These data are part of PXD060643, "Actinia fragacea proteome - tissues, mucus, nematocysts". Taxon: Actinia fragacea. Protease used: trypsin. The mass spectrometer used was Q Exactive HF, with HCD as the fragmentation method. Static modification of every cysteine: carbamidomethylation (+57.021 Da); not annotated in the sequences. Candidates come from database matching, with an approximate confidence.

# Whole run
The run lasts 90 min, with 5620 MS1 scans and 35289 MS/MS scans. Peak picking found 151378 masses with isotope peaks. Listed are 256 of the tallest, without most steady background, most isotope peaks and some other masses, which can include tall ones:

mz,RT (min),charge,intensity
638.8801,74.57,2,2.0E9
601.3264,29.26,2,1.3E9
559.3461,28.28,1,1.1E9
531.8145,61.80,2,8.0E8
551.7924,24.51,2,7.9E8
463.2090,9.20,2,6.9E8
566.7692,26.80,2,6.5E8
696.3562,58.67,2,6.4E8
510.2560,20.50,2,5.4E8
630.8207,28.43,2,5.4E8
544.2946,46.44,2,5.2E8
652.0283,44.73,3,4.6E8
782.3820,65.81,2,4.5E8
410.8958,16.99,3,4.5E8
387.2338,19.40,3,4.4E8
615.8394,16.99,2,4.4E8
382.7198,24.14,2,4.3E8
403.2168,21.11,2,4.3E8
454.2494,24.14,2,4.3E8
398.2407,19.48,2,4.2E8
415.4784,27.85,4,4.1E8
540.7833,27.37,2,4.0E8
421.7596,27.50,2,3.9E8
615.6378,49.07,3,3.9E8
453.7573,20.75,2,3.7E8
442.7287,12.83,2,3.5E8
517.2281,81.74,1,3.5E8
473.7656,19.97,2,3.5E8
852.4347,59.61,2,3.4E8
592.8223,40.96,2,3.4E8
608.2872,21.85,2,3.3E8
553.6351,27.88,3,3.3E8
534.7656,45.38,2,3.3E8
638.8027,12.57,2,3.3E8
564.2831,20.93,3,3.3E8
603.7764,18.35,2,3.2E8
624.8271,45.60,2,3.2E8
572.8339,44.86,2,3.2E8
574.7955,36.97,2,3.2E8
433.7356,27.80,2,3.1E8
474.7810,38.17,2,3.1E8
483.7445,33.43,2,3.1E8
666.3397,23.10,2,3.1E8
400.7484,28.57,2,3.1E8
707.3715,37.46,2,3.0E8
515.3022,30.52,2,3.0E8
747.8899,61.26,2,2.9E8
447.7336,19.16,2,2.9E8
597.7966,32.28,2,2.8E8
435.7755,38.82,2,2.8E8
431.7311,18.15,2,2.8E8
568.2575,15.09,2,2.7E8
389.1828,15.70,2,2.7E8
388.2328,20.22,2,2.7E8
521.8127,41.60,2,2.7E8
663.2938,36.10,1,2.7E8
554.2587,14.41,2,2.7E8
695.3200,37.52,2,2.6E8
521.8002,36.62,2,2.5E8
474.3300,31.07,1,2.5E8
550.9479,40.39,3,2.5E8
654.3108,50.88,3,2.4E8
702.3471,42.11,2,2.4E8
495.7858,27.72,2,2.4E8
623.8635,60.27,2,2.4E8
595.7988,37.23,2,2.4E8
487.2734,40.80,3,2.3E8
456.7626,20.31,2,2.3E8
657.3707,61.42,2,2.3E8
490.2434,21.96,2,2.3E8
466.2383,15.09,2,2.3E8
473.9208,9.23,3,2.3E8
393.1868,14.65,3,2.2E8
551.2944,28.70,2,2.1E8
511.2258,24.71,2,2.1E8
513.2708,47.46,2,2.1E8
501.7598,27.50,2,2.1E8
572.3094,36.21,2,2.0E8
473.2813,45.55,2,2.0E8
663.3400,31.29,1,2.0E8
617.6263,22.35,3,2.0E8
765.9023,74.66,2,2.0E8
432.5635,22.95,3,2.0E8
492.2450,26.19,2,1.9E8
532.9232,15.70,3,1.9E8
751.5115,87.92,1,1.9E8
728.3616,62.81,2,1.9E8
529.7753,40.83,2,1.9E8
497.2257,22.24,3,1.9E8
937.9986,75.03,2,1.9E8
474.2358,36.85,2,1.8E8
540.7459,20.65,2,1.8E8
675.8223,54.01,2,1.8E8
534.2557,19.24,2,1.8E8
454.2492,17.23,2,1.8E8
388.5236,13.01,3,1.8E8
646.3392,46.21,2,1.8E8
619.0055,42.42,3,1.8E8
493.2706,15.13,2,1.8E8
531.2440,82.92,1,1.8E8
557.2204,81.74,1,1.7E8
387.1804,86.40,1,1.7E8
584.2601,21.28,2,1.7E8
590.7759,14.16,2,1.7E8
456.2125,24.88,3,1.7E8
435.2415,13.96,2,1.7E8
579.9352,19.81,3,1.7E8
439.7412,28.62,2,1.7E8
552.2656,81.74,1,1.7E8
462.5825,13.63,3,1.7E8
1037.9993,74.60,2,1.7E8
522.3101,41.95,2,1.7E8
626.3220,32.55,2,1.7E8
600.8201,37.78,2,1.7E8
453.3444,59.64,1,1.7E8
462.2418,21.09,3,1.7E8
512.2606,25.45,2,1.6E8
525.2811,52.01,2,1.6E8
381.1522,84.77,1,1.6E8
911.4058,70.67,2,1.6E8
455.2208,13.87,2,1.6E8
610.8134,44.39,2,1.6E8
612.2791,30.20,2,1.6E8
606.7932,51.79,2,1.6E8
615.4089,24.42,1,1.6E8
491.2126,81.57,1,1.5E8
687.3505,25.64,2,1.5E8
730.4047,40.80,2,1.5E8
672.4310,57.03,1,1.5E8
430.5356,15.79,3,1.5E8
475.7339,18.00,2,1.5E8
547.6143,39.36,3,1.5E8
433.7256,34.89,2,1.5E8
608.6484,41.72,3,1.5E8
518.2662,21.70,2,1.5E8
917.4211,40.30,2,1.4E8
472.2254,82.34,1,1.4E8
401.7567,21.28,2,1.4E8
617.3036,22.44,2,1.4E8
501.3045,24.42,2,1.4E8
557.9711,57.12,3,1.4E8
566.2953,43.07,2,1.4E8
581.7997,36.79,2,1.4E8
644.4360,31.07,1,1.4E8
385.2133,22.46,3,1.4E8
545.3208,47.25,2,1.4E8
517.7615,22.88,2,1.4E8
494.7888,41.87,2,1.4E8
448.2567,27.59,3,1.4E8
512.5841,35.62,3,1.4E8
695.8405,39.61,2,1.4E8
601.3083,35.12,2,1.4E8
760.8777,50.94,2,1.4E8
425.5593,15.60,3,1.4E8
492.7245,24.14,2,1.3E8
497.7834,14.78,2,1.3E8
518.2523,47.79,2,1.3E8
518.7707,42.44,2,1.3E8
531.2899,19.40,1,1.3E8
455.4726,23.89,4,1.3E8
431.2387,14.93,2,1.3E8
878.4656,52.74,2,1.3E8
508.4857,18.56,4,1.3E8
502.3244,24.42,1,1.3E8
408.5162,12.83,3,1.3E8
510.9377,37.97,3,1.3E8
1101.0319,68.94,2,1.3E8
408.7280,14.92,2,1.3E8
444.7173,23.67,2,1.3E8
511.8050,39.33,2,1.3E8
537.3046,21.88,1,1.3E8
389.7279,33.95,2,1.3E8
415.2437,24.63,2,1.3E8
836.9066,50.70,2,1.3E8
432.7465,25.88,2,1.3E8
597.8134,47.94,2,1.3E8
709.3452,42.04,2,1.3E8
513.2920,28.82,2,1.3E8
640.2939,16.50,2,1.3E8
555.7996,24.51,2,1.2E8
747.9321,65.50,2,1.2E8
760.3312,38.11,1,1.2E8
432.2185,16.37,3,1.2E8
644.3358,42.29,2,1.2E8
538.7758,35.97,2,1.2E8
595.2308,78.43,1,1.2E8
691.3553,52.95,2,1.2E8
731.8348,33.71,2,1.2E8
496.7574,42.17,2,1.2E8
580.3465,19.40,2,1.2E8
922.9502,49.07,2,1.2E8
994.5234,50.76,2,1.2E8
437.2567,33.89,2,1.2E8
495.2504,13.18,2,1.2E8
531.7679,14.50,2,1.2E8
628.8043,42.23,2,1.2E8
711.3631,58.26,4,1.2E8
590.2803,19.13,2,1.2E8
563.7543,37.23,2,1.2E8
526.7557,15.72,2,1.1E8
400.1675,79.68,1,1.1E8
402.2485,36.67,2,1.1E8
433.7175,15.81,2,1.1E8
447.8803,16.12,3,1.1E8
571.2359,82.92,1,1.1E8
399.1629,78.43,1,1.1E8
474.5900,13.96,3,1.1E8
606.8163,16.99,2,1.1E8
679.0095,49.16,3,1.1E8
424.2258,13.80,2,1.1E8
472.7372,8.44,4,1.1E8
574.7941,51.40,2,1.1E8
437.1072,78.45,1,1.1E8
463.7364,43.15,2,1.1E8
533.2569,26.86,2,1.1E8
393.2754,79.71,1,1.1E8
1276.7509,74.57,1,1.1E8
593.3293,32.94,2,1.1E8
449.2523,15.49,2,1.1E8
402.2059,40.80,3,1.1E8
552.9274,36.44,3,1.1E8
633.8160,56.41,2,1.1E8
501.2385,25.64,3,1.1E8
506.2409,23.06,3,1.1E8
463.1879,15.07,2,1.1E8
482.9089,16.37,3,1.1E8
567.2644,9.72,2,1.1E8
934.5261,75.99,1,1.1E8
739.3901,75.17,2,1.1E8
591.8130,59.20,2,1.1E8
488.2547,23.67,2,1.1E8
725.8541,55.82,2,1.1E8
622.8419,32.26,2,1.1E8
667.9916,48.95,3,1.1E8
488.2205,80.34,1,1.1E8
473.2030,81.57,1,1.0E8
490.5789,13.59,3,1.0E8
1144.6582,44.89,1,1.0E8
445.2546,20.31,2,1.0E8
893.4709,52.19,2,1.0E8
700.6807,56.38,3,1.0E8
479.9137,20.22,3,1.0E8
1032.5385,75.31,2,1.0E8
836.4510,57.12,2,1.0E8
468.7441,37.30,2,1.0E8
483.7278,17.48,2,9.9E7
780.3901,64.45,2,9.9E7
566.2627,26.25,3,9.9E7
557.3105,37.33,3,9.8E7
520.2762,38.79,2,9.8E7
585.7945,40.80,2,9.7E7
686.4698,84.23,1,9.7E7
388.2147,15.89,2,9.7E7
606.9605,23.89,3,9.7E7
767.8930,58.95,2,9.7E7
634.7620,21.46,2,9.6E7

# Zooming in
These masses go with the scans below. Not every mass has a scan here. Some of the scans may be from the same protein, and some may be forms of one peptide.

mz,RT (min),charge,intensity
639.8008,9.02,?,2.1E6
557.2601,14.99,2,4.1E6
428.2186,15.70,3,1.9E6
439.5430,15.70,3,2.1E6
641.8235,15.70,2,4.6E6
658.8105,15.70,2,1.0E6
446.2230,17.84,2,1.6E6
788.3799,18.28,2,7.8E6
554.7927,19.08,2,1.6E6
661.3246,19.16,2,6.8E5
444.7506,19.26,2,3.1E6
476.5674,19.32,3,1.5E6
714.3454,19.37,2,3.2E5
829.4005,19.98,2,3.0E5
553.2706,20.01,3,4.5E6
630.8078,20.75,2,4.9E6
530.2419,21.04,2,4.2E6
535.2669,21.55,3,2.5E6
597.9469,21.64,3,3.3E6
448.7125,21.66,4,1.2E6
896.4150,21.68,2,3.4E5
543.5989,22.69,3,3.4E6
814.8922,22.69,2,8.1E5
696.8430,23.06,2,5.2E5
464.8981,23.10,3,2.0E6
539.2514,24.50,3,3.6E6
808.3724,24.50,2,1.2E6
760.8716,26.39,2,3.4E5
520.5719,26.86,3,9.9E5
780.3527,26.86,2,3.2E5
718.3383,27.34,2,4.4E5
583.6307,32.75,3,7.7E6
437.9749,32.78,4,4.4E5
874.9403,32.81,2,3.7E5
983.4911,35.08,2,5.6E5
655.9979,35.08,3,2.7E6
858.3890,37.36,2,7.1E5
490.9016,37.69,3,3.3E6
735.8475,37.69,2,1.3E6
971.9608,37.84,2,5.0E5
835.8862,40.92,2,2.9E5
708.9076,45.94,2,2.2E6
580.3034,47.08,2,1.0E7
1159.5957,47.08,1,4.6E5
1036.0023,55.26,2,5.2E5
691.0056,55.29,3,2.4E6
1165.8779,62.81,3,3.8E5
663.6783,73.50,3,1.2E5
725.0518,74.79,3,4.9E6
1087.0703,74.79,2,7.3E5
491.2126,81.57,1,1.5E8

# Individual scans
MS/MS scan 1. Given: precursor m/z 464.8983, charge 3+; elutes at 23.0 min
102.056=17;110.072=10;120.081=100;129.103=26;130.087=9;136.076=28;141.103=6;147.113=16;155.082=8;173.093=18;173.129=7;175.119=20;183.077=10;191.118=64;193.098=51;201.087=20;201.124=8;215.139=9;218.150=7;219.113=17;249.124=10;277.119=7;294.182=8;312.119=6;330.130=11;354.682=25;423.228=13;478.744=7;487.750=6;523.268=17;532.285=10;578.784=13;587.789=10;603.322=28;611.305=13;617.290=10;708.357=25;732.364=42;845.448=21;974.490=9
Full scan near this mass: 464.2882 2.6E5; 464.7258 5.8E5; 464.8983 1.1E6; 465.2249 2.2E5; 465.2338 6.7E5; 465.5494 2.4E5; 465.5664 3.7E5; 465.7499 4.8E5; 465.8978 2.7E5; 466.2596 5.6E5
Plausible peptides:
- AFEAEIEANKDR, 99%
Peak identities: 175.119 y1, 532.285 y4, 603.322 y5, 732.364 y6, 845.448 y7, 423.228 y7 2+, 974.490 y8, 487.750 y8 2+, 523.268 y9 2+, 587.789 y10 2+, 219.113 b2, 478.744 y8-H2O 2+, 578.784 y10-H2O 2+, 191.118 a2, 173.093 internal-EA-CO, 183.077 internal-EA-H2O, 201.087 internal-EA, 249.124 internal-FE-CO, 277.119 internal-FE, 312.119 internal-EAE-H2O, 330.130 internal-EAE, 102.056 imm. E, 120.081 imm. F

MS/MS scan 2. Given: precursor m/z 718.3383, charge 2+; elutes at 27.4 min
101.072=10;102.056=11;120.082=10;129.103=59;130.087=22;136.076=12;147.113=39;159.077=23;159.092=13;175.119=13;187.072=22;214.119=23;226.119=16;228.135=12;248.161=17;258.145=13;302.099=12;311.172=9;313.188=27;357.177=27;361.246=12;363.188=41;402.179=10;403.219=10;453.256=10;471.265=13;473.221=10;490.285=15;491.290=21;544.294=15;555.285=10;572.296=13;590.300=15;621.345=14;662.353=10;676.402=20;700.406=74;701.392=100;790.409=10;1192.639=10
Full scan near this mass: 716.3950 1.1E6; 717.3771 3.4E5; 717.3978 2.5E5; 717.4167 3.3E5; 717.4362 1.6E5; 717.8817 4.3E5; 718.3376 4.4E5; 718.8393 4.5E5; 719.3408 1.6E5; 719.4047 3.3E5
Plausible peptides:
- DADDTKQWISEK, 99%
Peak identities: 147.113 y1, 363.188 y3, 662.353 y5, 790.409 y6, 187.072 b2, 302.099 b3, 129.103 y1-H2O, 130.087 y1-NH3, 258.145 y2-H2O, 159.077 a2, 101.072 imm. Q, 102.056 imm. E, 159.092 imm. W

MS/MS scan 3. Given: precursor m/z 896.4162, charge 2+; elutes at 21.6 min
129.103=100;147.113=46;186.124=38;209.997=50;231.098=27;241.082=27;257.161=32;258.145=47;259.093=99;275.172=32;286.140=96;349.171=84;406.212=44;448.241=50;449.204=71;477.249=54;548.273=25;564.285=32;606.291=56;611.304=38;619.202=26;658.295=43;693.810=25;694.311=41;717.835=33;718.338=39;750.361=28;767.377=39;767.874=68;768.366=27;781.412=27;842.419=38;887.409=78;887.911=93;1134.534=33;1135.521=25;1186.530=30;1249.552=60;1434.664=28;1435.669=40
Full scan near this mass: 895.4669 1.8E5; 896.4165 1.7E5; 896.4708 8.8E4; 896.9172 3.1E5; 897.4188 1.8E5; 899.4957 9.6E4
Plausible peptides:
- EEVGKDYEHVEAMQK, 99%
Peak identities: 147.113 y1, 275.172 y2, 406.212 y3, 477.249 y4, 606.291 y5, 842.419 y7, 1134.534 y9, 1249.552 y10, 1434.664 y12, 717.835 y12 2+, 767.377 y13 2+, 259.093 b2, 658.295 b6, 1186.530 b10, 693.810 b12 2+, 129.103 y1-H2O, 257.161 y2-H2O, 258.145 y2-NH3, 241.082 b2-H2O, 231.098 a2, 887.409 precursor-H2O 2+, 887.911 precursor-NH3 2+, 186.124 internal-GK, 286.140 internal-EVG, 694.311 b12 2+ iso1, 718.338 y12 2+ iso1, 767.874 y13 2+ iso1, 1435.669 y12 iso1

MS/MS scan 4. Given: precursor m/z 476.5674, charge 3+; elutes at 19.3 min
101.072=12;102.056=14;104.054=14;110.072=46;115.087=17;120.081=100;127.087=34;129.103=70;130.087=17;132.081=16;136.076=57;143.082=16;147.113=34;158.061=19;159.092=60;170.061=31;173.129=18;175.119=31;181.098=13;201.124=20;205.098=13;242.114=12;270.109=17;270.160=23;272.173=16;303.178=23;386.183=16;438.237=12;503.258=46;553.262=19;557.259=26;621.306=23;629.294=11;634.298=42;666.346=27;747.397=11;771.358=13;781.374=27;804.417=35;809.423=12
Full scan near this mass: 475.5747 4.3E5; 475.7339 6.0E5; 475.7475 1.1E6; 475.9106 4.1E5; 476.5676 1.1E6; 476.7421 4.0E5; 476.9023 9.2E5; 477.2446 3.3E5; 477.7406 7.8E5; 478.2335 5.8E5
Plausible peptides:
- WKDLNHMAEQR, 99%
Peak identities: 175.119 y1, 303.178 y2, 503.258 y4, 634.298 y5, 771.358 y6, 386.183 y6 2+, 557.259 y9 2+, 621.306 y10 2+, 101.072 imm. Q, 102.056 imm. E, 104.054 imm. M, 110.072 imm. H, 159.092 imm. W

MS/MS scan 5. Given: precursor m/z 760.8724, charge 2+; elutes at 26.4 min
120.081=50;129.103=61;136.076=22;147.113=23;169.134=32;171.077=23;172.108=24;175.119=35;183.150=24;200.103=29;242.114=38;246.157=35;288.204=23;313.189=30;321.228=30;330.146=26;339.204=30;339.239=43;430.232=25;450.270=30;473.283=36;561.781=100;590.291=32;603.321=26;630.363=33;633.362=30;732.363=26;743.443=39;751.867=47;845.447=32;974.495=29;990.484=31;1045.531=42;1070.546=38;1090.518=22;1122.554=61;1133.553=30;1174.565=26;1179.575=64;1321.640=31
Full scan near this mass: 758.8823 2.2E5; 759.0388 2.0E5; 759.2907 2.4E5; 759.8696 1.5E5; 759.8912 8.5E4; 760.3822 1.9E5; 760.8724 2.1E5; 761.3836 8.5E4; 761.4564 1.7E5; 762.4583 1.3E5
Compared with scan 1, the neutral mass is about 128.06 Da heavier. Recurring here: that scan's y1, y5, y6, y7 and y8.
Plausible peptides:
- QAFEAEIEANKDR, 99%
Peak identities: 175.119 y1, 603.321 y5, 732.363 y6, 845.447 y7, 974.495 y8, 1045.531 y9, 1174.565 y10, 1321.640 y11, 200.103 b2, 330.146 b3-NH3, 172.108 a2, 751.867 precursor-H2O 2+, 120.081 imm. F

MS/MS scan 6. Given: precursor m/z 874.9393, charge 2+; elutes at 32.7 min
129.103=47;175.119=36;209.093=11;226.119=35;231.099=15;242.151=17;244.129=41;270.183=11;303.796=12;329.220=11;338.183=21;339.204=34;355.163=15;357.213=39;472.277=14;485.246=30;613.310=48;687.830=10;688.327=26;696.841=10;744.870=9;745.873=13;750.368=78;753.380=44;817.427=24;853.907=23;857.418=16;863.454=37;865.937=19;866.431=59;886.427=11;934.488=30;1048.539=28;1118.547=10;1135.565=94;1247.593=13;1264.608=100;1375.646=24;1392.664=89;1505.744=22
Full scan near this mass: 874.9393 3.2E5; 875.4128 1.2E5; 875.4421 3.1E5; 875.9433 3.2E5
Plausible peptides:
- DKLQESNALHQFYR, 99%
Peak identities: 175.119 y1, 338.183 y2, 485.246 y3, 613.310 y4, 750.368 y5, 863.454 y6, 934.488 y7, 1048.539 y8, 1135.565 y9, 1392.664 y11, 696.841 y11 2+, 1505.744 y12, 753.380 y12 2+, 817.427 y13 2+, 244.129 b2, 357.213 b3, 886.427 b8, 1375.646 y11-NH3, 687.830 y11-H2O 2+, 688.327 y11-NH3 2+, 744.870 y12-NH3 2+, 226.119 b2-H2O, 339.204 b3-H2O, 1247.593 b11-NH3, 329.220 a3, 865.937 precursor-H2O 2+, 866.431 precursor-NH3 2+, 242.151 internal-LQ

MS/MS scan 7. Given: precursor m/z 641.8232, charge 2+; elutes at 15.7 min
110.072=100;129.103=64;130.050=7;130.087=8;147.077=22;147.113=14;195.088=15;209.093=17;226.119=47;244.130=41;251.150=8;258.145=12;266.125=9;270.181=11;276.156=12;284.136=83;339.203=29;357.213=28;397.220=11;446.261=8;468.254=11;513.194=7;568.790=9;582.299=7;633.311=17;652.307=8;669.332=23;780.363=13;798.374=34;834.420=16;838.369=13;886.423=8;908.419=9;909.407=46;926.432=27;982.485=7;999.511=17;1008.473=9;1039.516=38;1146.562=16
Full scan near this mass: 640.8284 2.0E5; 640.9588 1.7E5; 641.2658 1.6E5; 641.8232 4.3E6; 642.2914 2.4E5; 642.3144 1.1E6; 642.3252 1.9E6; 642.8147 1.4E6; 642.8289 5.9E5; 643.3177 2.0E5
Against scan 6, the neutral mass is about 466.23 Da lighter. The peaks in common include that scan's b2, b3 and b8. Moved by the same mass: scan 6's y4 to 147.077 (y1 here), y5 to 284.136 (y2 here), y6 to 397.220 (y3 here), y7 to 468.254 (y4 here), y8 to 582.299 (y5 here).
Plausible peptides:
- DKLQESNALHQ, 99%
Peak identities: 147.077 y1, 284.136 y2, 397.220 y3, 468.254 y4, 582.299 y5, 669.332 y6, 798.374 y7, 926.432 y8, 1039.516 y9, 244.130 b2, 357.213 b3, 886.423 b8, 999.511 b9, 568.790 b10 2+, 130.050 y1-NH3, 266.125 y2-H2O, 652.307 y6-NH3, 780.363 y7-H2O, 908.419 y8-H2O, 909.407 y8-NH3, 226.119 b2-H2O, 339.203 b3-H2O, 982.485 b9-NH3, 633.311 precursor-NH3 2+, 251.150 internal-LH, 110.072 imm. H

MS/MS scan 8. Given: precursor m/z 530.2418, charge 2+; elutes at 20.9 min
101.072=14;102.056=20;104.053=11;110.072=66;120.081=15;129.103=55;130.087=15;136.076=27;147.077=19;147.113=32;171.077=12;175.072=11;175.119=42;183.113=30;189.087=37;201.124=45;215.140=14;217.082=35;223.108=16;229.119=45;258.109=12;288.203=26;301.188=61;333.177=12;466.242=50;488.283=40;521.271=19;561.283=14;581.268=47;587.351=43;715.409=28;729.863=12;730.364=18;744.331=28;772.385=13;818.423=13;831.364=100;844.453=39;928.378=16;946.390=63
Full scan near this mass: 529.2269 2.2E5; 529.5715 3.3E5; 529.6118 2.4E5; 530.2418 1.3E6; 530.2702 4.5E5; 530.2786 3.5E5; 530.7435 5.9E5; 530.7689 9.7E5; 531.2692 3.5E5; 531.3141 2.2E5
Plausible peptides:
- LDSYDYQR, 99%
Peak identities: 175.119 y1, 466.242 y3, 581.268 y4, 744.331 y5, 831.364 y6, 946.390 y7, 229.119 b2, 928.378 y7-H2O, 201.124 a2, 101.072 imm. Q, 136.076 imm. Y

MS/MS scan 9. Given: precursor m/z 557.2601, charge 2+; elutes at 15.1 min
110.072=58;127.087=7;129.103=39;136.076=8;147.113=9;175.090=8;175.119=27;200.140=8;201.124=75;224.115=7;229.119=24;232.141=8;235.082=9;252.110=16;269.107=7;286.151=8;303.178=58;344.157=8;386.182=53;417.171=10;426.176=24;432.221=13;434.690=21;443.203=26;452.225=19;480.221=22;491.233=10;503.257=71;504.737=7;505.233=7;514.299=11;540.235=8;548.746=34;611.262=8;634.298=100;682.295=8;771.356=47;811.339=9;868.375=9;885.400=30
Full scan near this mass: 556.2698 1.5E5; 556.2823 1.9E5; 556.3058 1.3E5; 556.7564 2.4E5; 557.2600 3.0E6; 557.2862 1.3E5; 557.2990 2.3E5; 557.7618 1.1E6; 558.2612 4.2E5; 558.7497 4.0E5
Against scan 4, this peptide measures about 314.17 Da lighter. The peaks in common include that scan's y1, y2, y4, y5, y6 and y6 2+.
Plausible peptides:
- DLNHMAEQR, 99%
Peak identities: 175.119 y1, 303.178 y2, 432.221 y3, 503.257 y4, 634.298 y5, 771.356 y6, 386.182 y6 2+, 885.400 y7, 443.203 y7 2+, 229.119 b2, 480.221 b4, 611.262 b5, 682.295 b6, 811.339 b7, 286.151 y2-NH3, 868.375 y7-NH3, 434.690 y7-NH3 2+, 491.233 y8-NH3 2+, 201.124 a2, 452.225 a4, 548.746 precursor-NH3 2+, 224.115 internal-NH-CO, 252.110 internal-NH, 269.107 internal-HM, 110.072 imm. H

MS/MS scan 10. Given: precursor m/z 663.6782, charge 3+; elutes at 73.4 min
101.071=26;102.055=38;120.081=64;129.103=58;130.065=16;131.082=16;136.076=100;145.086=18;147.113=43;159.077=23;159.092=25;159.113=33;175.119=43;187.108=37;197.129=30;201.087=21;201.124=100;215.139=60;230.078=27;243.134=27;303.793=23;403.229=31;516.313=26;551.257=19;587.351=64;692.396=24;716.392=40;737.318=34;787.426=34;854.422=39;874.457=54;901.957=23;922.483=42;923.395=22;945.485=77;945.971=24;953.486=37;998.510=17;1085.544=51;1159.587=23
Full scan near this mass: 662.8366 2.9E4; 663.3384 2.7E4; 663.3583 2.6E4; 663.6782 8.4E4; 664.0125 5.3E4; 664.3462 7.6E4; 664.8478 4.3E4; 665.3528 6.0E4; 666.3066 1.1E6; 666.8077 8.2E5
Plausible peptides:
- VSSDELAKDVASAEALIDR, 99%
Peak identities: 175.119 y1, 403.229 y3, 516.313 y4, 587.351 y5, 716.392 y6, 787.426 y7, 874.457 y8, 945.485 y9, 1159.587 y11, 901.957 y17 2+, 187.108 b2, 159.113 a2, 102.055 imm. E

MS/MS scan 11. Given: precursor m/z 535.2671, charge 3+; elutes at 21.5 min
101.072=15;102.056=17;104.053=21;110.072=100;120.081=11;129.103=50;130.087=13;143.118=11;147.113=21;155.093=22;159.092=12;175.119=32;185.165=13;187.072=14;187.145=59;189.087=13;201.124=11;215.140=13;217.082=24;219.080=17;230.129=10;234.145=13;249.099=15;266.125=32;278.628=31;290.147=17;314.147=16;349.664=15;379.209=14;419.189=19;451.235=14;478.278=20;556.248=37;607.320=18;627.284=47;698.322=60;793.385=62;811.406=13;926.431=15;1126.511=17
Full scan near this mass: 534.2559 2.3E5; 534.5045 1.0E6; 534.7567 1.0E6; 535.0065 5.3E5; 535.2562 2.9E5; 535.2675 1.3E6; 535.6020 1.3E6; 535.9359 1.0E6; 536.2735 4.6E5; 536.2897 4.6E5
Plausible peptides:
- HQLVEADIAAHEDR, 99%
Peak identities: 175.119 y1, 290.147 y2, 419.189 y3, 556.248 y4, 278.628 y4 2+, 627.284 y5, 314.147 y5 2+, 698.322 y6, 349.664 y6 2+, 811.406 y7, 926.431 y8, 1126.511 y10, 266.125 b2, 379.209 b3, 478.278 b4, 607.320 b5, 793.385 b7, 249.099 b2-NH3, 187.072 internal-AD, 101.072 imm. Q, 102.056 imm. E, 110.072 imm. H

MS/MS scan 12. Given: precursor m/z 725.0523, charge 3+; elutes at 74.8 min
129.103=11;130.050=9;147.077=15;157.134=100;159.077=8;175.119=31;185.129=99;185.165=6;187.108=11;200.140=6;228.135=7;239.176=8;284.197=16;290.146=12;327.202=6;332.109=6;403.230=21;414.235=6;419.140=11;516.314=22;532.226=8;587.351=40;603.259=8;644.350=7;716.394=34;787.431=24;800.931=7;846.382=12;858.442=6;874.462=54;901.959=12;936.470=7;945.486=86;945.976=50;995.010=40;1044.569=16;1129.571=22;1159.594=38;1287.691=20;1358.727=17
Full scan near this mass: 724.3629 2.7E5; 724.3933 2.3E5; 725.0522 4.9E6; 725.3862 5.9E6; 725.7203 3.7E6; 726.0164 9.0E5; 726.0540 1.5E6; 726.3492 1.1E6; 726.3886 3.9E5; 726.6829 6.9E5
Against scan 10, the neutral mass is about 184.12 Da heavier. Recurring here: scan 10's y3, y4, y5, y6, y7, y8, y11 and y17 2+.
Plausible peptides:
- ALVSSDELAKDVASAEALIDR, 99%
Peak identities: 175.119 y1, 290.146 y2, 403.230 y3, 516.314 y4, 587.351 y5, 716.394 y6, 787.431 y7, 874.462 y8, 1044.569 y10, 1159.594 y11, 1287.691 y12, 644.350 y12 2+, 1358.727 y13, 800.931 y15 2+, 858.442 y16 2+, 901.959 y17 2+, 995.010 y19 2+, 185.129 b2, 284.197 b3, 1129.571 b11, 936.470 y18-H2O 2+, 157.134 a2, 159.077 internal-AS, 187.108 internal-VS, 200.140 internal-AK, 332.109 internal-SDE, 414.235 internal-AKDV, 419.140 internal-SSDE

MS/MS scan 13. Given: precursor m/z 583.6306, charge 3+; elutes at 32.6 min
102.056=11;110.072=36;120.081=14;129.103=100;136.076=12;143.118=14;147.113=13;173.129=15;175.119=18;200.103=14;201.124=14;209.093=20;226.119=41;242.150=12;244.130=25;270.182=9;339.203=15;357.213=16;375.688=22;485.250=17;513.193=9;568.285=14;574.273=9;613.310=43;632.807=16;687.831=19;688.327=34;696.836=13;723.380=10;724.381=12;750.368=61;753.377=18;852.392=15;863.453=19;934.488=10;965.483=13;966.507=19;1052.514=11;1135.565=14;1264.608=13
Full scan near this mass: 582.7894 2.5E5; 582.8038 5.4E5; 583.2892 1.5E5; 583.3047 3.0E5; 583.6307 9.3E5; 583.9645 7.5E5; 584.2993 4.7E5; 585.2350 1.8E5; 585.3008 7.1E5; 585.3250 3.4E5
The same neutral mass as scan 6, at another charge and at about the same time. Recurring here: scan 6's y3, y4, y5, y6, y7, y9, y11 2+ and y12 2+.
Plausible peptides:
- DKLQESNALHQFYR, 99%
Peak identities: 175.119 y1, 485.250 y3, 613.310 y4, 750.368 y5, 375.688 y5 2+, 863.453 y6, 934.488 y7, 1135.565 y9, 568.285 y9 2+, 696.836 y11 2+, 753.377 y12 2+, 244.130 b2, 357.213 b3, 687.831 y11-H2O 2+, 688.327 y11-NH3 2+, 226.119 b2-H2O, 339.203 b3-H2O, 242.150 internal-LQ, 102.056 imm. E, 110.072 imm. H, 120.081 imm. F, 136.076 imm. Y

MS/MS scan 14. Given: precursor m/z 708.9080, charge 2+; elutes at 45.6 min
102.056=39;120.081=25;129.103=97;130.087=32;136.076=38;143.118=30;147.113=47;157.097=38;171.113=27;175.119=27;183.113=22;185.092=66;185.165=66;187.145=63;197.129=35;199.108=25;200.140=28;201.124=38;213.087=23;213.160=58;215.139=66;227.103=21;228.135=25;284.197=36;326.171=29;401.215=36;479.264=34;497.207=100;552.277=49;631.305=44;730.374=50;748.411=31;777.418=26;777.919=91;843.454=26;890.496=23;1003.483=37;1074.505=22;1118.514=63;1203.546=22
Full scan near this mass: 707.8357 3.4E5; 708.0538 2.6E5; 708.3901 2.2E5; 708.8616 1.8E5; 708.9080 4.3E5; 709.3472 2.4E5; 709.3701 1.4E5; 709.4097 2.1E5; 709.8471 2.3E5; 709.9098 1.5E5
Plausible peptides:
- KGDILTLLNSTNK, 60%
Peak identities: 147.113 y1, 890.496 y8, 129.103 y1-H2O, 130.087 y1-NH3

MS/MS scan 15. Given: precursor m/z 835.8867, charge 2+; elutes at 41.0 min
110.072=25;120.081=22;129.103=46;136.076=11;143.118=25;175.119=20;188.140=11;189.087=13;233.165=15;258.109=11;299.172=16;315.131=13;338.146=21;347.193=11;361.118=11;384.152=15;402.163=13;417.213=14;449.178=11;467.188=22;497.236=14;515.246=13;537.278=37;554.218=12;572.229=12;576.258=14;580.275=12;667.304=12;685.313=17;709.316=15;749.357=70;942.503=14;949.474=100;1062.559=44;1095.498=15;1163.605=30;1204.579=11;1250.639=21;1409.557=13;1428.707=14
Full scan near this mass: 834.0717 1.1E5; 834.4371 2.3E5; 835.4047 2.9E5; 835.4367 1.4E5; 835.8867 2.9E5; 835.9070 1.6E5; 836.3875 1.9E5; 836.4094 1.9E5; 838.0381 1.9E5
Plausible peptides:
- EAHELESWINDKEA, 90%
Peak identities: 347.193 y3, 576.258 y5, 1204.579 y10, 667.304 y11 2+, 338.146 b3, 467.188 b4, 580.275 b5, 709.316 b6, 1095.498 b9, 449.178 b4-H2O, 110.072 imm. H

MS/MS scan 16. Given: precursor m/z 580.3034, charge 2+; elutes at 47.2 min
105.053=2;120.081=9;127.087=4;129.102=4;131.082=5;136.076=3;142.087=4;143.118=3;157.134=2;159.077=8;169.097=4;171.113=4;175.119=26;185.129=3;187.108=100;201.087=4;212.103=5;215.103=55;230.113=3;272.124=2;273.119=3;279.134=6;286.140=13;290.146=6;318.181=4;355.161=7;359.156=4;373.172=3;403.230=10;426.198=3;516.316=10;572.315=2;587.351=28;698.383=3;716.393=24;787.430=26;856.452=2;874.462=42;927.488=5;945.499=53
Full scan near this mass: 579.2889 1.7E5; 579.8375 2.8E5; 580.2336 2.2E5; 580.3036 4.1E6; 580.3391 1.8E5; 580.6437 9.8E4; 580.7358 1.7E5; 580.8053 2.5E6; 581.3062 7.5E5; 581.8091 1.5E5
Relative to scan 10, the neutral mass is about 829.42 Da lighter. The peaks in common include scan 10's y1, y3, y4, y5, y6, y7, y8 and y9.
Plausible peptides:
- DVASAEALIDR, 99%
Peak identities: 175.119 y1, 290.146 y2, 403.230 y3, 516.316 y4, 587.351 y5, 716.393 y6, 787.430 y7, 874.462 y8, 945.499 y9, 215.103 b2, 286.140 b3, 373.172 b4, 273.119 y2-NH3, 698.383 y6-H2O, 856.452 y8-H2O, 927.488 y9-H2O, 355.161 b4-H2O, 426.198 b5-H2O, 187.108 a2, 131.082 internal-AS-CO, 143.118 internal-VA-CO, 157.134 internal-AL-CO, 159.077 internal-AS, 171.113 internal-VA, 185.129 internal-AL, 201.087 internal-AE, 212.103 internal-ASA-H2O, 230.113 internal-ASA, 272.124 internal-AEA, 359.156 internal-ASAE

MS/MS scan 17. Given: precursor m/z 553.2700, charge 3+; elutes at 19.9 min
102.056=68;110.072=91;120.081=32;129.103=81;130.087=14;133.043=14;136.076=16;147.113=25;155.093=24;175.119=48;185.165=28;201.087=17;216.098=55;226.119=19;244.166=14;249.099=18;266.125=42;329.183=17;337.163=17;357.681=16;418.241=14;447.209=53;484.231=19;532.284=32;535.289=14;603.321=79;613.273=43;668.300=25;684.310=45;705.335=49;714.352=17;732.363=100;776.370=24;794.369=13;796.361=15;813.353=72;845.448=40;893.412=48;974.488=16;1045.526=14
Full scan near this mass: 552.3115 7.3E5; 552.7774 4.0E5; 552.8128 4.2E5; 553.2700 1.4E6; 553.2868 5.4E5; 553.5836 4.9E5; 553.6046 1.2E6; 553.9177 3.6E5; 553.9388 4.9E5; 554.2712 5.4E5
Against scan 5, the neutral mass is about 137.06 Da heavier. Recurring here: that scan's y1, y5, y6, y7, y8 and y9. Shifted by that mass: scan 5's b2 to 337.163 (b3 here).
Plausible peptides:
- HQAFEAEIEANKDR, 99%
Peak identities: 175.119 y1, 418.241 y3, 532.284 y4, 603.321 y5, 732.363 y6, 845.448 y7, 974.488 y8, 1045.526 y9, 266.125 b2, 337.163 b3, 484.231 b4, 613.273 b5, 684.310 b6, 813.353 b7, 714.352 y6-H2O, 357.681 y6-H2O 2+, 249.099 b2-NH3, 201.087 internal-EA, 102.056 imm. E, 110.072 imm. H, 120.081 imm. F

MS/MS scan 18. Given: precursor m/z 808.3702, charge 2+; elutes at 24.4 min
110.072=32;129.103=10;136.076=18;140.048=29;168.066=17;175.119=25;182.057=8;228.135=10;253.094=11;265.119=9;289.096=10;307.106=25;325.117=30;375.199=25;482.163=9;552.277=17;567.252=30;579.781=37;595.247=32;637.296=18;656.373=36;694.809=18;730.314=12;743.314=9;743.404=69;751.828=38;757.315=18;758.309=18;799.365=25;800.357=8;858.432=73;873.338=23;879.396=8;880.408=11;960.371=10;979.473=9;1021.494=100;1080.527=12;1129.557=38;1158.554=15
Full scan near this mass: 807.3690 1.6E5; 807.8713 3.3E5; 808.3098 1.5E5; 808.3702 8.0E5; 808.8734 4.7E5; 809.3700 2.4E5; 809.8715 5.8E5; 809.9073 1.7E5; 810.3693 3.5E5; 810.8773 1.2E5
Plausible peptides:
- INDDHYDSPAIAER, 99%
Peak identities: 175.119 y1, 375.199 y3, 656.373 y6, 743.404 y7, 858.432 y8, 1021.494 y9, 1158.554 y10, 579.781 y10 2+, 637.296 y11 2+, 694.809 y12 2+, 751.828 y13 2+, 228.135 b2, 595.247 b5, 758.309 b6, 873.338 b7, 960.371 b8, 743.314 y13-NH3 2+, 567.252 a5, 730.314 a6, 799.365 precursor-H2O 2+, 253.094 internal-DH, 482.163 internal-NDDH, 110.072 imm. H, 136.076 imm. Y

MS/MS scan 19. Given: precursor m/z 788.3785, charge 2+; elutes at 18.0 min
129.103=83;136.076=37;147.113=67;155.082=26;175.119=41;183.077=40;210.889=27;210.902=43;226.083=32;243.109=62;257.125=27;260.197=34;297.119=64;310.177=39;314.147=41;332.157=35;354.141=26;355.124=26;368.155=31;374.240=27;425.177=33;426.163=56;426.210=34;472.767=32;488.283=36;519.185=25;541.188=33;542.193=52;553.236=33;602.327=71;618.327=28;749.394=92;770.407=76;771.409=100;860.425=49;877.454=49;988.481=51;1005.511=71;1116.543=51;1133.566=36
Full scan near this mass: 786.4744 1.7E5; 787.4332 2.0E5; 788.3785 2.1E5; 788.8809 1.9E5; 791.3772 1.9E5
Plausible peptides:
- EANQQQQFNNNIK, 99%
Peak identities: 147.113 y1, 260.197 y2, 374.240 y3, 488.283 y4, 602.327 y5, 749.394 y6, 877.454 y7, 1005.511 y8, 1133.566 y9, 129.103 y1-H2O, 860.425 y7-NH3, 988.481 y8-NH3, 1116.543 y9-NH3, 183.077 b2-H2O, 297.119 b3-H2O, 425.177 b4-H2O, 426.163 b4-NH3, 553.236 b5-H2O, 243.109 internal-NQ, 257.125 internal-QQ, 314.147 internal-ANQ

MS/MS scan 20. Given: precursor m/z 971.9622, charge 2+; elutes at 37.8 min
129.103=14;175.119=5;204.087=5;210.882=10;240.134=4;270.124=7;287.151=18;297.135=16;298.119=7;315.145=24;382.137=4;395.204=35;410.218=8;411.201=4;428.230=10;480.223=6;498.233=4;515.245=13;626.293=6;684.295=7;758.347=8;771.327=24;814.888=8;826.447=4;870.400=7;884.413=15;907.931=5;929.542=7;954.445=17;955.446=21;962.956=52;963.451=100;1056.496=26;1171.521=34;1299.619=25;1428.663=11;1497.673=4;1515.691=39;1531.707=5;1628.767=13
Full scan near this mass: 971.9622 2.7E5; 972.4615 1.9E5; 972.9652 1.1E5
Plausible peptides:
- QWISEKDTALSSSDYGR, 99%
Peak identities: 175.119 y1, 395.204 y3, 684.295 y6, 771.327 y7, 884.413 y8, 955.446 y9, 1056.496 y10, 1171.521 y11, 1299.619 y12, 1428.663 y13, 1515.691 y14, 758.347 y14 2+, 1628.767 y15, 814.888 y15 2+, 907.931 y16 2+, 315.145 b2, 428.230 b3, 1497.673 y14-H2O, 297.135 b2-H2O, 298.119 b2-NH3, 410.218 b3-H2O, 411.201 b3-NH3, 498.233 b4-NH3, 626.293 b5-H2O, 870.400 b7-NH3, 287.151 a2, 962.956 precursor-H2O 2+, 963.451 precursor-NH3 2+

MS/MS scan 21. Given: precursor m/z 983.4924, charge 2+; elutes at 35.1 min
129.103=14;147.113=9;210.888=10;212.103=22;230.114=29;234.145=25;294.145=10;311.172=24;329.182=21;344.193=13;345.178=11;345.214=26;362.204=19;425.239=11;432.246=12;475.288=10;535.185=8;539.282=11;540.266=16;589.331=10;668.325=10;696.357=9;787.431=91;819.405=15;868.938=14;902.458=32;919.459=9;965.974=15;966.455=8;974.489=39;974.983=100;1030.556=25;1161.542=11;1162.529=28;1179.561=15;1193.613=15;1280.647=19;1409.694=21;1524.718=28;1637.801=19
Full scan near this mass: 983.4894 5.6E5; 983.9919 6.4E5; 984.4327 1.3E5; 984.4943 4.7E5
Plausible peptides:
- QTVLDESYKDPTNLQSK, 99%
Peak identities: 147.113 y1, 234.145 y2, 362.204 y3, 475.288 y4, 589.331 y5, 787.431 y7, 902.458 y8, 1030.556 y9, 1193.613 y10, 1280.647 y11, 1409.694 y12, 1524.718 y13, 1637.801 y14, 819.405 y14 2+, 868.938 y15 2+, 919.459 y16 2+, 230.114 b2, 329.182 b3, 1179.561 b10, 129.103 y1-H2O, 344.193 y3-H2O, 345.178 y3-NH3, 212.103 b2-H2O, 311.172 b3-H2O, 425.239 b4-NH3, 539.282 b5-H2O, 540.266 b5-NH3, 668.325 b6-H2O, 1161.542 b10-H2O, 1162.529 b10-NH3, 974.489 precursor-H2O 2+, 974.983 precursor-NH3 2+

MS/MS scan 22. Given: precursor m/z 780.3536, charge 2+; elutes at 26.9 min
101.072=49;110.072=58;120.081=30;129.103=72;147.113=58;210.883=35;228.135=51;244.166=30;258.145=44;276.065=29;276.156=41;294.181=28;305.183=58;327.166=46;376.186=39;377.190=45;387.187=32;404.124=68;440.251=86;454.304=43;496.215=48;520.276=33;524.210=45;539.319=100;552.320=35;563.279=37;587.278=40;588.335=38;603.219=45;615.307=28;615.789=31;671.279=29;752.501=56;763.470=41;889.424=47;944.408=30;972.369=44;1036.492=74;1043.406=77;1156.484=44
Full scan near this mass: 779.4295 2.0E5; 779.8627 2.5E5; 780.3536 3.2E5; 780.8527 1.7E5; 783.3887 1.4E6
Plausible peptides:
- AEEGHFDADALQEK, 99%
Peak identities: 147.113 y1, 276.156 y2, 588.335 y5, 889.424 y8, 1036.492 y9, 587.278 y10 2+, 615.789 y11 2+, 524.210 b5, 671.279 b6, 972.369 b9, 1043.406 b10, 1156.484 b11, 129.103 y1-H2O, 258.145 y2-H2O, 387.187 y3-NH3, 496.215 a5, 101.072 imm. Q, 110.072 imm. H, 120.081 imm. F

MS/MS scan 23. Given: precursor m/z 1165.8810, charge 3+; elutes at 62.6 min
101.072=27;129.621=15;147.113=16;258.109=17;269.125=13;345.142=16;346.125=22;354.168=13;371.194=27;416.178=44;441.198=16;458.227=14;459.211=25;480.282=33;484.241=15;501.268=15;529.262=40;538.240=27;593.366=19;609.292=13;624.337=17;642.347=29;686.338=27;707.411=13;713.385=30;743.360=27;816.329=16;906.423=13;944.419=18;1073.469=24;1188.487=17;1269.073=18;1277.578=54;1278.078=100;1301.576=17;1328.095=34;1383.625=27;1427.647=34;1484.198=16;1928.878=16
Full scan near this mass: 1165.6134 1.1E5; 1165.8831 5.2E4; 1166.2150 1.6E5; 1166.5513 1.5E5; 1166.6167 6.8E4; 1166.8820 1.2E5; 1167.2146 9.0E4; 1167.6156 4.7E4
Plausible peptides:
- ASQELLAQTPEVDSVAQNQNALDEKYDEMMK, 90%
Peak identities: 147.113 y1, 538.240 y4, 816.329 y6, 944.419 y7, 1073.469 y8, 1188.487 y9, 1301.576 y10, 1277.578 y22 2+, 1328.095 y23 2+, 1427.647 y25 2+, 1484.198 y26 2+, 416.178 b4, 529.262 b5, 642.347 b6, 713.385 b7, 1269.073 y22-NH3 2+, 1383.625 y24-NH3 2+, 269.125 b3-H2O, 624.337 b6-H2O, 501.268 a5, 258.109 internal-QE, 345.142 internal-SQE, 371.194 internal-QEL, 441.198 internal-PEVD, 458.227 internal-SQEL, 101.072 imm. Q, 1278.078 y22 2+ iso1

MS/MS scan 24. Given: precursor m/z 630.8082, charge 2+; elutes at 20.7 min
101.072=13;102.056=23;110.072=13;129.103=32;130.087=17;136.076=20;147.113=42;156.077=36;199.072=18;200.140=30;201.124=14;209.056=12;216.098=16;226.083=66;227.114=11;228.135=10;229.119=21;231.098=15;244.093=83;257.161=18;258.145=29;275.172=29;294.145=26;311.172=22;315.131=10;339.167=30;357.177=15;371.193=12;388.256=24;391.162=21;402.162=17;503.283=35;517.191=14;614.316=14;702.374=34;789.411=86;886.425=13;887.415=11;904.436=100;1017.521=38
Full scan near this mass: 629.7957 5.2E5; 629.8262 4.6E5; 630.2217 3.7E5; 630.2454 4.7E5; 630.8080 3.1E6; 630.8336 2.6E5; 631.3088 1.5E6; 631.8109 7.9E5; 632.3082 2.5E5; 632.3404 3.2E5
Plausible peptides:
- ENLDSAQDIQK, 99%
Peak identities: 147.113 y1, 275.172 y2, 388.256 y3, 503.283 y4, 702.374 y6, 789.411 y7, 904.436 y8, 1017.521 y9, 244.093 b2, 357.177 b3, 129.103 y1-H2O, 130.087 y1-NH3, 257.161 y2-H2O, 258.145 y2-NH3, 614.316 y5-NH3, 886.425 y8-H2O, 887.415 y8-NH3, 226.083 b2-H2O, 339.167 b3-H2O, 102.056 a1, 216.098 a2, 200.140 internal-NL-CO, 201.124 internal-LD-CO, 228.135 internal-NL, 229.119 internal-LD, 315.131 internal-AQD, 402.162 internal-DSAQ, 101.072 imm. Q

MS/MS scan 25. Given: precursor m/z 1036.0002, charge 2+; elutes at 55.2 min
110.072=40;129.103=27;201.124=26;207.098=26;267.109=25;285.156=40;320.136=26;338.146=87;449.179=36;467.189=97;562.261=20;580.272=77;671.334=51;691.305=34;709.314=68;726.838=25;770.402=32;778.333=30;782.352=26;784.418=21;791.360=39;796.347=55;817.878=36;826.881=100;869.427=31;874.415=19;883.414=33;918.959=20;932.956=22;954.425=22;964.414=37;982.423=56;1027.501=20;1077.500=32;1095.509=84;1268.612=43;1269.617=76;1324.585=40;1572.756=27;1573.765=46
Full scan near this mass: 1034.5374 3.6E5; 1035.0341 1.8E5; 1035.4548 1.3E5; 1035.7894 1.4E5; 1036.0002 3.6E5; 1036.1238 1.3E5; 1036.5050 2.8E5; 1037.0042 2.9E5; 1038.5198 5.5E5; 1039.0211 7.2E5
Compared with scan 15, the neutral mass is about 400.23 Da heavier. The peaks in common include scan 15's b3, b4, b5, b6 and b9.
Plausible peptides:
- EAHELESWINDKEAIVTS, 99%
Peak identities: 207.098 y2, 338.146 b3, 467.189 b4, 580.272 b5, 709.314 b6, 796.347 b7, 982.423 b8, 1095.509 b9, 1324.585 b11, 726.838 b12 2+, 791.360 b13 2+, 826.881 b14 2+, 883.414 b15 2+, 932.956 b16 2+, 320.136 b3-H2O, 449.179 b4-H2O, 562.261 b5-H2O, 691.305 b6-H2O, 778.333 b7-H2O, 964.414 b8-H2O, 1077.500 b9-H2O, 782.352 b13-H2O 2+, 817.878 b14-H2O 2+, 874.415 b15-H2O 2+, 954.425 a8, 201.124 internal-VT, 267.109 internal-HE, 110.072 imm. H

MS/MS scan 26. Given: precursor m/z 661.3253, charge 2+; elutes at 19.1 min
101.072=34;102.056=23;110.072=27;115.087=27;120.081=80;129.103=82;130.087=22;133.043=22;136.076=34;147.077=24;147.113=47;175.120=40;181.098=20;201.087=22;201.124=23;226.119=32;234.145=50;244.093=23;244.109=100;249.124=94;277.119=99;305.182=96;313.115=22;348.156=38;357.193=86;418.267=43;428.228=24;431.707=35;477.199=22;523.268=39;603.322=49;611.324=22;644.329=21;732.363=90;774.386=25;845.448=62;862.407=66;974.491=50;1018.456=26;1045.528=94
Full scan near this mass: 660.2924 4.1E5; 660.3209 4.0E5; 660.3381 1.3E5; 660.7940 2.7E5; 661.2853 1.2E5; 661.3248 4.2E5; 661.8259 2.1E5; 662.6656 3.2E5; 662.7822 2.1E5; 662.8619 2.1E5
Against scan 1, the neutral mass is about 71.04 Da lighter. The peaks in common include scan 1's y1, y5, y6, y7, y8 and y9 2+.
Plausible peptides:
- FEAEIEANKDR, 99%
Peak identities: 175.120 y1, 603.322 y5, 732.363 y6, 845.448 y7, 974.491 y8, 1045.528 y9, 523.268 y9 2+, 277.119 b2, 348.156 b3, 477.199 b4, 249.124 a2, 201.087 internal-EA, 102.056 imm. E, 120.081 imm. F

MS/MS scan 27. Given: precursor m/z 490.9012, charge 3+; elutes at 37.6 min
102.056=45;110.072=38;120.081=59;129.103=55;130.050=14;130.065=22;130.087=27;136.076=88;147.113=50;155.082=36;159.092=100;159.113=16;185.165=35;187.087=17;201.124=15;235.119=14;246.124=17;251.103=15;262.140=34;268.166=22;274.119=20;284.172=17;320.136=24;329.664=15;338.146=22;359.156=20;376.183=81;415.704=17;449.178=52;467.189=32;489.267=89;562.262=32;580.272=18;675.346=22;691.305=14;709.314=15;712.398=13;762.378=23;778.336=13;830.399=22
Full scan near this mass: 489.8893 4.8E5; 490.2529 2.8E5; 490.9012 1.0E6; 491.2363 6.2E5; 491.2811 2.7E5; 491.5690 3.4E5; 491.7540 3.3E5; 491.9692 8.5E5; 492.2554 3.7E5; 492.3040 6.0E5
Compared with scan 15, this peptide measures about 200.08 Da lighter. Shared peaks include that scan's b3, b4, b5 and b6. Shifted by that mass: that scan's y3 to 147.113 (y1 here), y5 to 376.183 (y3 here).
Plausible peptides:
- EAHELESWINDK, 99%
Peak identities: 147.113 y1, 262.140 y2, 376.183 y3, 489.267 y4, 675.346 y5, 762.378 y6, 338.146 b3, 467.189 b4, 580.272 b5, 709.314 b6, 129.103 y1-H2O, 130.087 y1-NH3, 359.156 y3-NH3, 329.664 y5-NH3 2+, 320.136 b3-H2O, 449.178 b4-H2O, 562.262 b5-H2O, 691.305 b6-H2O, 778.336 b7-H2O, 102.056 a1, 246.124 internal-SW-CO, 274.119 internal-SW, 110.072 imm. H, 159.092 imm. W

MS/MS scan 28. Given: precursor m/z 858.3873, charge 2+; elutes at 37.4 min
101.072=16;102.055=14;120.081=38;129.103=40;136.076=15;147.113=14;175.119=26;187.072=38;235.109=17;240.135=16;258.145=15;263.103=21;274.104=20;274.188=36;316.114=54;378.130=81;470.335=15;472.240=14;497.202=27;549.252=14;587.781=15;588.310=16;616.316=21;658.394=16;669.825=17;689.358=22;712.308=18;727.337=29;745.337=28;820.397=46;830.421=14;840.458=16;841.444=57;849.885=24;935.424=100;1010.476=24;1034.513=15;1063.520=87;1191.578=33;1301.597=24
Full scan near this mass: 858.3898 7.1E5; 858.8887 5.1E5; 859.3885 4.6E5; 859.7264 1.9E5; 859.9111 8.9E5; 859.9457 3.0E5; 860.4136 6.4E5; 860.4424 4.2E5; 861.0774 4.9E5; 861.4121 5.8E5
Plausible peptides: unidentified

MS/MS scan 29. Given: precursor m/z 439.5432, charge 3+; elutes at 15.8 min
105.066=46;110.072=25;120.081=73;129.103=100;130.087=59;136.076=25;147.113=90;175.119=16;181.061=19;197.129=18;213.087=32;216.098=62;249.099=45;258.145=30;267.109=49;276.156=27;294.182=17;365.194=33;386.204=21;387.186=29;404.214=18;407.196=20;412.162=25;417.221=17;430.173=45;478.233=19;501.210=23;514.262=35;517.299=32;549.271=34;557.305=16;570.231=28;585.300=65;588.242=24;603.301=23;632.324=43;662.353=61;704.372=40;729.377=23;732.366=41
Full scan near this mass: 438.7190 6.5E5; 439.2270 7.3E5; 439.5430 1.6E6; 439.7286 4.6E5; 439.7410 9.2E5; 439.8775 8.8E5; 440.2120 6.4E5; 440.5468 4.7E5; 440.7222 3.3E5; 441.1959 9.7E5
Plausible peptides:
- EHYASPDIQEK, 99%
Peak identities: 147.113 y1, 276.156 y2, 404.214 y3, 517.299 y4, 632.324 y5, 729.377 y6, 365.194 y6 2+, 267.109 b2, 430.173 b3, 501.210 b4, 588.242 b5, 129.103 y1-H2O, 130.087 y1-NH3, 258.145 y2-H2O, 386.204 y3-H2O, 387.186 y3-NH3, 249.099 b2-H2O, 412.162 b3-H2O, 570.231 b5-H2O, 213.087 internal-PD, 110.072 imm. H, 136.076 imm. Y

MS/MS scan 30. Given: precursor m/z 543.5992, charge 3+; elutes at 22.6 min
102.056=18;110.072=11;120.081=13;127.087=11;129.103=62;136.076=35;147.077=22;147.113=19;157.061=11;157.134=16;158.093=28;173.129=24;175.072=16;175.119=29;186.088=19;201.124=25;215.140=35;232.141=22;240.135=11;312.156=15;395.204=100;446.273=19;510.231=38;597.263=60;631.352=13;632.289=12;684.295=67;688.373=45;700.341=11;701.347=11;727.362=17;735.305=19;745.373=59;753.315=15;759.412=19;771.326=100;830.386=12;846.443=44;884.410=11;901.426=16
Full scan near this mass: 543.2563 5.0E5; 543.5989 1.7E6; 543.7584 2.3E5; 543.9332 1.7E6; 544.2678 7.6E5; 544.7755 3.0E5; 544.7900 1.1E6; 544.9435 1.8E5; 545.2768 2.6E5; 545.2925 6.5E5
Compared with scan 20, this peptide measures about 314.13 Da lighter. The peaks in common include scan 20's y1, y3, y6, y7 and y8.
Plausible peptides:
- ISEKDTALSSSDYGR, 99%
Peak identities: 175.119 y1, 232.141 y2, 395.204 y3, 510.231 y4, 597.263 y5, 684.295 y6, 771.326 y7, 884.410 y8, 201.124 b2, 745.373 b7, 158.093 y1-NH3, 753.315 y7-H2O, 312.156 b3-H2O, 727.362 b7-H2O, 173.129 a2, 147.077 internal-SS-CO, 157.061 internal-SS-H2O, 175.072 internal-SS, 102.056 imm. E, 136.076 imm. Y

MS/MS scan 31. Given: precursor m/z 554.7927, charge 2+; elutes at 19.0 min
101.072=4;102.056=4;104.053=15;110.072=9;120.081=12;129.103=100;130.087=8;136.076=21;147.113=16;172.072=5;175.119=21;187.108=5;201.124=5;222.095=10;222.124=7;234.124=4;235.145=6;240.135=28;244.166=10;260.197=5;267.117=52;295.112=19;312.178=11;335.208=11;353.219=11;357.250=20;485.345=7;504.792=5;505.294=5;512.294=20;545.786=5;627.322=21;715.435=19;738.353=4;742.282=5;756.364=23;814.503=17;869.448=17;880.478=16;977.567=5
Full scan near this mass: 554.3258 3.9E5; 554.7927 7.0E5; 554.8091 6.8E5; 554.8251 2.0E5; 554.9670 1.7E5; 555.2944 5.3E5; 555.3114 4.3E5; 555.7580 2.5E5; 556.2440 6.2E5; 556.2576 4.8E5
Plausible peptides:
- (-17.03)-QKLEDSIHR, 99%
Peak identities: 175.119 y1, 312.178 y2, 512.294 y4, 627.322 y5, 756.364 y6, 869.448 y7, 240.135 b2, 353.219 b3, 738.353 y6-H2O, 222.124 b2-H2O, 335.208 b3-H2O, 545.786 precursor-H2O 2+, 101.072 imm. Q, 102.056 imm. E, 110.072 imm. H
Further peaks fit a co-eluting peptide: MYVTEKPLK, 2+, precursor 554.81. Ions: 147.113 y1, 260.197 y2, 295.112 b2, 357.250 y3, 485.345 y4, 715.435 y6, 814.503 y7, 977.567 y8

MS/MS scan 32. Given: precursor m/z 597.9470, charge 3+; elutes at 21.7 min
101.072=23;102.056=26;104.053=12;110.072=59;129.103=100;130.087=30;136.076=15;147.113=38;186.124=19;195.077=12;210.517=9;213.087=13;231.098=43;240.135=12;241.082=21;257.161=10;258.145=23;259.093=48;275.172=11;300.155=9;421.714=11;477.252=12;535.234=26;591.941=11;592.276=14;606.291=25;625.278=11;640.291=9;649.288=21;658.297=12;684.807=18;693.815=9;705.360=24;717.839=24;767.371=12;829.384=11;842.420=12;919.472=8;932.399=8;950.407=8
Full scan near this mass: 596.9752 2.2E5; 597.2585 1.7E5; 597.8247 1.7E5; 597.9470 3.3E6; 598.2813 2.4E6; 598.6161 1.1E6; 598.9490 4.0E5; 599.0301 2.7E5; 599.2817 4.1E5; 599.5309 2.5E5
Same neutral mass as scan 3, at another charge and at about the same time. Recurring here: scan 3's b12 2+, y1, y2, y4, y5, y7, y12 2+ and y13 2+.
Plausible peptides:
- EEVGKDYEHVEAMQK, 99%
Peak identities: 147.113 y1, 275.172 y2, 477.252 y4, 606.291 y5, 705.360 y6, 842.420 y7, 421.714 y7 2+, 625.278 y10 2+, 717.839 y12 2+, 767.371 y13 2+, 259.093 b2, 950.407 b8, 693.815 b12 2+, 129.103 y1-H2O, 130.087 y1-NH3, 257.161 y2-H2O, 258.145 y2-NH3, 241.082 b2-H2O, 640.291 b6-H2O, 932.399 b8-H2O, 535.234 b9-H2O 2+, 649.288 b11-H2O 2+, 684.807 b12-H2O 2+, 102.056 a1, 231.098 a2, 591.941 precursor-H2O 3+, 592.276 precursor-NH3 3+, 186.124 internal-GK, 300.155 internal-VEA, 101.072 imm. Q, 104.053 imm. M, 110.072 imm. H, 136.076 imm. Y

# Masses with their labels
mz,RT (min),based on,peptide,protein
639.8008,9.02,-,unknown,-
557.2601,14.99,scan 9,DLNHMAEQR,"Spectrin alpha chain, non-erythrocytic 1-like (A0A6P8J9G7)"
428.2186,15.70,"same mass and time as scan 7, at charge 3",DKLQESNALHQ,"Spectrin alpha chain, non-erythrocytic 1-like (A0A6P8J9G7)"
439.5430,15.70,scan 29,EHYASPDIQEK,"Spectrin alpha chain, non-erythrocytic 1-like (A0A6P8J9G7)"
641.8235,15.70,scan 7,DKLQESNALHQ,"Spectrin alpha chain, non-erythrocytic 1-like (A0A6P8J9G7)"
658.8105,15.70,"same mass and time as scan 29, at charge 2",EHYASPDIQEK,"Spectrin alpha chain, non-erythrocytic 1-like (A0A6P8J9G7)"
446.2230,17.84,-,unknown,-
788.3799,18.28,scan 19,EANQQQQFNNNIK,"Spectrin alpha chain, non-erythrocytic 1-like (A0A6P8J9G7)"
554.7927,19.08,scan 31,(-17.03)-QKLEDSIHR,"Spectrin alpha chain, non-erythrocytic 1-like (A0A6P8J9G7)"
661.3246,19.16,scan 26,FEAEIEANKDR,"Spectrin alpha chain, non-erythrocytic 1-like (A0A6P8J9G7)"
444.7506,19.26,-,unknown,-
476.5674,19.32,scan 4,WKDLNHMAEQR,"Spectrin alpha chain, non-erythrocytic 1-like (A0A6P8J9G7)"
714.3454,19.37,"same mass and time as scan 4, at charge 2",WKDLNHMAEQR,"Spectrin alpha chain, non-erythrocytic 1-like (A0A6P8J9G7)"
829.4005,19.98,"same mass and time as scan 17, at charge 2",HQAFEAEIEANKDR,"Spectrin alpha chain, non-erythrocytic 1-like (A0A6P8J9G7)"
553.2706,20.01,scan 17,HQAFEAEIEANKDR,"Spectrin alpha chain, non-erythrocytic 1-like (A0A6P8J9G7)"
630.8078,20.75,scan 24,ENLDSAQDIQK,"Spectrin alpha chain, non-erythrocytic 1-like (A0A6P8J9G7)"
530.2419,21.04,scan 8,LDSYDYQR,"Spectrin alpha chain, non-erythrocytic 1-like (A0A6P8J9G7)"
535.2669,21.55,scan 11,HQLVEADIAAHEDR,"Spectrin alpha chain, non-erythrocytic 1-like (A0A6P8J9G7)"
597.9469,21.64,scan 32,EEVGKDYEHVEAMQK,"Spectrin alpha chain, non-erythrocytic 1-like (A0A6P8J9G7)"
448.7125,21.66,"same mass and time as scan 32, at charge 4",EEVGKDYEHVEAMQK,"Spectrin alpha chain, non-erythrocytic 1-like (A0A6P8J9G7)"
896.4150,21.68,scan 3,EEVGKDYEHVEAMQK,"Spectrin alpha chain, non-erythrocytic 1-like (A0A6P8J9G7)"
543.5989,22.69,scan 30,ISEKDTALSSSDYGR,"Spectrin alpha chain, non-erythrocytic 1-like (A0A6P8J9G7)"
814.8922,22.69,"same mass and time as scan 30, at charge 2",ISEKDTALSSSDYGR,"Spectrin alpha chain, non-erythrocytic 1-like (A0A6P8J9G7)"
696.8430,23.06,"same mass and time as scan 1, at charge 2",AFEAEIEANKDR,"Spectrin alpha chain, non-erythrocytic 1-like (A0A6P8J9G7)"
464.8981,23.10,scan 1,AFEAEIEANKDR,"Spectrin alpha chain, non-erythrocytic 1-like (A0A6P8J9G7)"
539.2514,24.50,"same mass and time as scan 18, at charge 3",INDDHYDSPAIAER,"Spectrin alpha chain, non-erythrocytic 1-like (A0A6P8J9G7)"
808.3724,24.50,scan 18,INDDHYDSPAIAER,"Spectrin alpha chain, non-erythrocytic 1-like (A0A6P8J9G7)"
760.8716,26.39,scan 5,QAFEAEIEANKDR,"Spectrin alpha chain, non-erythrocytic 1-like (A0A6P8J9G7)"
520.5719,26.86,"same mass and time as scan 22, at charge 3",AEEGHFDADALQEK,"Spectrin alpha chain, non-erythrocytic 1-like (A0A6P8J9G7)"
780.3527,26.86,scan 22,AEEGHFDADALQEK,"Spectrin alpha chain, non-erythrocytic 1-like (A0A6P8J9G7)"
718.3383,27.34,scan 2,DADDTKQWISEK,"Spectrin alpha chain, non-erythrocytic 1-like (A0A6P8J9G7)"
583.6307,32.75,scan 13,DKLQESNALHQFYR,"Spectrin alpha chain, non-erythrocytic 1-like (A0A6P8J9G7)"
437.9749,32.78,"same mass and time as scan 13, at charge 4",DKLQESNALHQFYR,"Spectrin alpha chain, non-erythrocytic 1-like (A0A6P8J9G7)"
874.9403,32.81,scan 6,DKLQESNALHQFYR,"Spectrin alpha chain, non-erythrocytic 1-like (A0A6P8J9G7)"
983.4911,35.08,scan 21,QTVLDESYKDPTNLQSK,"Spectrin alpha chain, non-erythrocytic 1-like (A0A6P8J9G7)"
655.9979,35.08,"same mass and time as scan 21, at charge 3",QTVLDESYKDPTNLQSK,"Spectrin alpha chain, non-erythrocytic 1-like (A0A6P8J9G7)"
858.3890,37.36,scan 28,unknown,-
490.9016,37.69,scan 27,EAHELESWINDK,"Spectrin alpha chain, non-erythrocytic 1-like (A0A6P8J9G7)"
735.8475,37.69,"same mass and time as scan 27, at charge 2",EAHELESWINDK,"Spectrin alpha chain, non-erythrocytic 1-like (A0A6P8J9G7)"
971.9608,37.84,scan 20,QWISEKDTALSSSDYGR,"Spectrin alpha chain, non-erythrocytic 1-like (A0A6P8J9G7)"
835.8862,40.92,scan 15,EAHELESWINDKEA,"Spectrin alpha chain, non-erythrocytic 1-like (A0A6P8J9G7)"
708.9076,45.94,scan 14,KGDILTLLNSTNK (uncertain),"Spectrin alpha chain, non-erythrocytic 1-like (A0A6P8J9G7), if the peptide is right"
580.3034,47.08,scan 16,DVASAEALIDR,"Spectrin alpha chain, non-erythrocytic 1-like (A0A6P8J9G7)"
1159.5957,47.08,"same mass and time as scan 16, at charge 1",DVASAEALIDR,"Spectrin alpha chain, non-erythrocytic 1-like (A0A6P8J9G7)"
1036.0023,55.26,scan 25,EAHELESWINDKEAIVTS,"Spectrin alpha chain, non-erythrocytic 1-like (A0A6P8J9G7)"
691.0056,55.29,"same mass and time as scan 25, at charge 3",EAHELESWINDKEAIVTS,"Spectrin alpha chain, non-erythrocytic 1-like (A0A6P8J9G7)"
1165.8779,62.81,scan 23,ASQELLAQTPEVDSVAQNQNALDEKYDEMMK,"Spectrin alpha chain, non-erythrocytic 1-like (A0A6P8J9G7)"
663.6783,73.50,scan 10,VSSDELAKDVASAEALIDR,"Spectrin alpha chain, non-erythrocytic 1-like (A0A6P8J9G7)"
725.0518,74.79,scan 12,ALVSSDELAKDVASAEALIDR,"Spectrin alpha chain, non-erythrocytic 1-like (A0A6P8J9G7)"
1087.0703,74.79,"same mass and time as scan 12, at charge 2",ALVSSDELAKDVASAEALIDR,"Spectrin alpha chain, non-erythrocytic 1-like (A0A6P8J9G7)"
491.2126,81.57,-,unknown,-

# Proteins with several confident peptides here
- Scans 1, 2, 3, 4, 5, 6, 7, 8, 9, 10, 11, 12, 13, 15, 16, 17, 18, 19, 20, 21, 22, 23, 24, 25, 26, 27, 29, 30, 31 and 32: 28 peptides of Spectrin alpha chain, non-erythrocytic 1-like (LOC116308157, A0A6P8J9G7, Actinia tenebrosa). These scans cover residues 1031-1061, 1068-1076, 1082-1114, 1162-1172, 1174-1184, 1188-1210, 1283-1290, 1307-1327, 1356-1366, 1458-1471, 1518-1534, 1538-1551, 1602-1614, 1646-1659, 1671-1684 and 1704-1717 of its 2414 residues. Scan 14 may belong here too.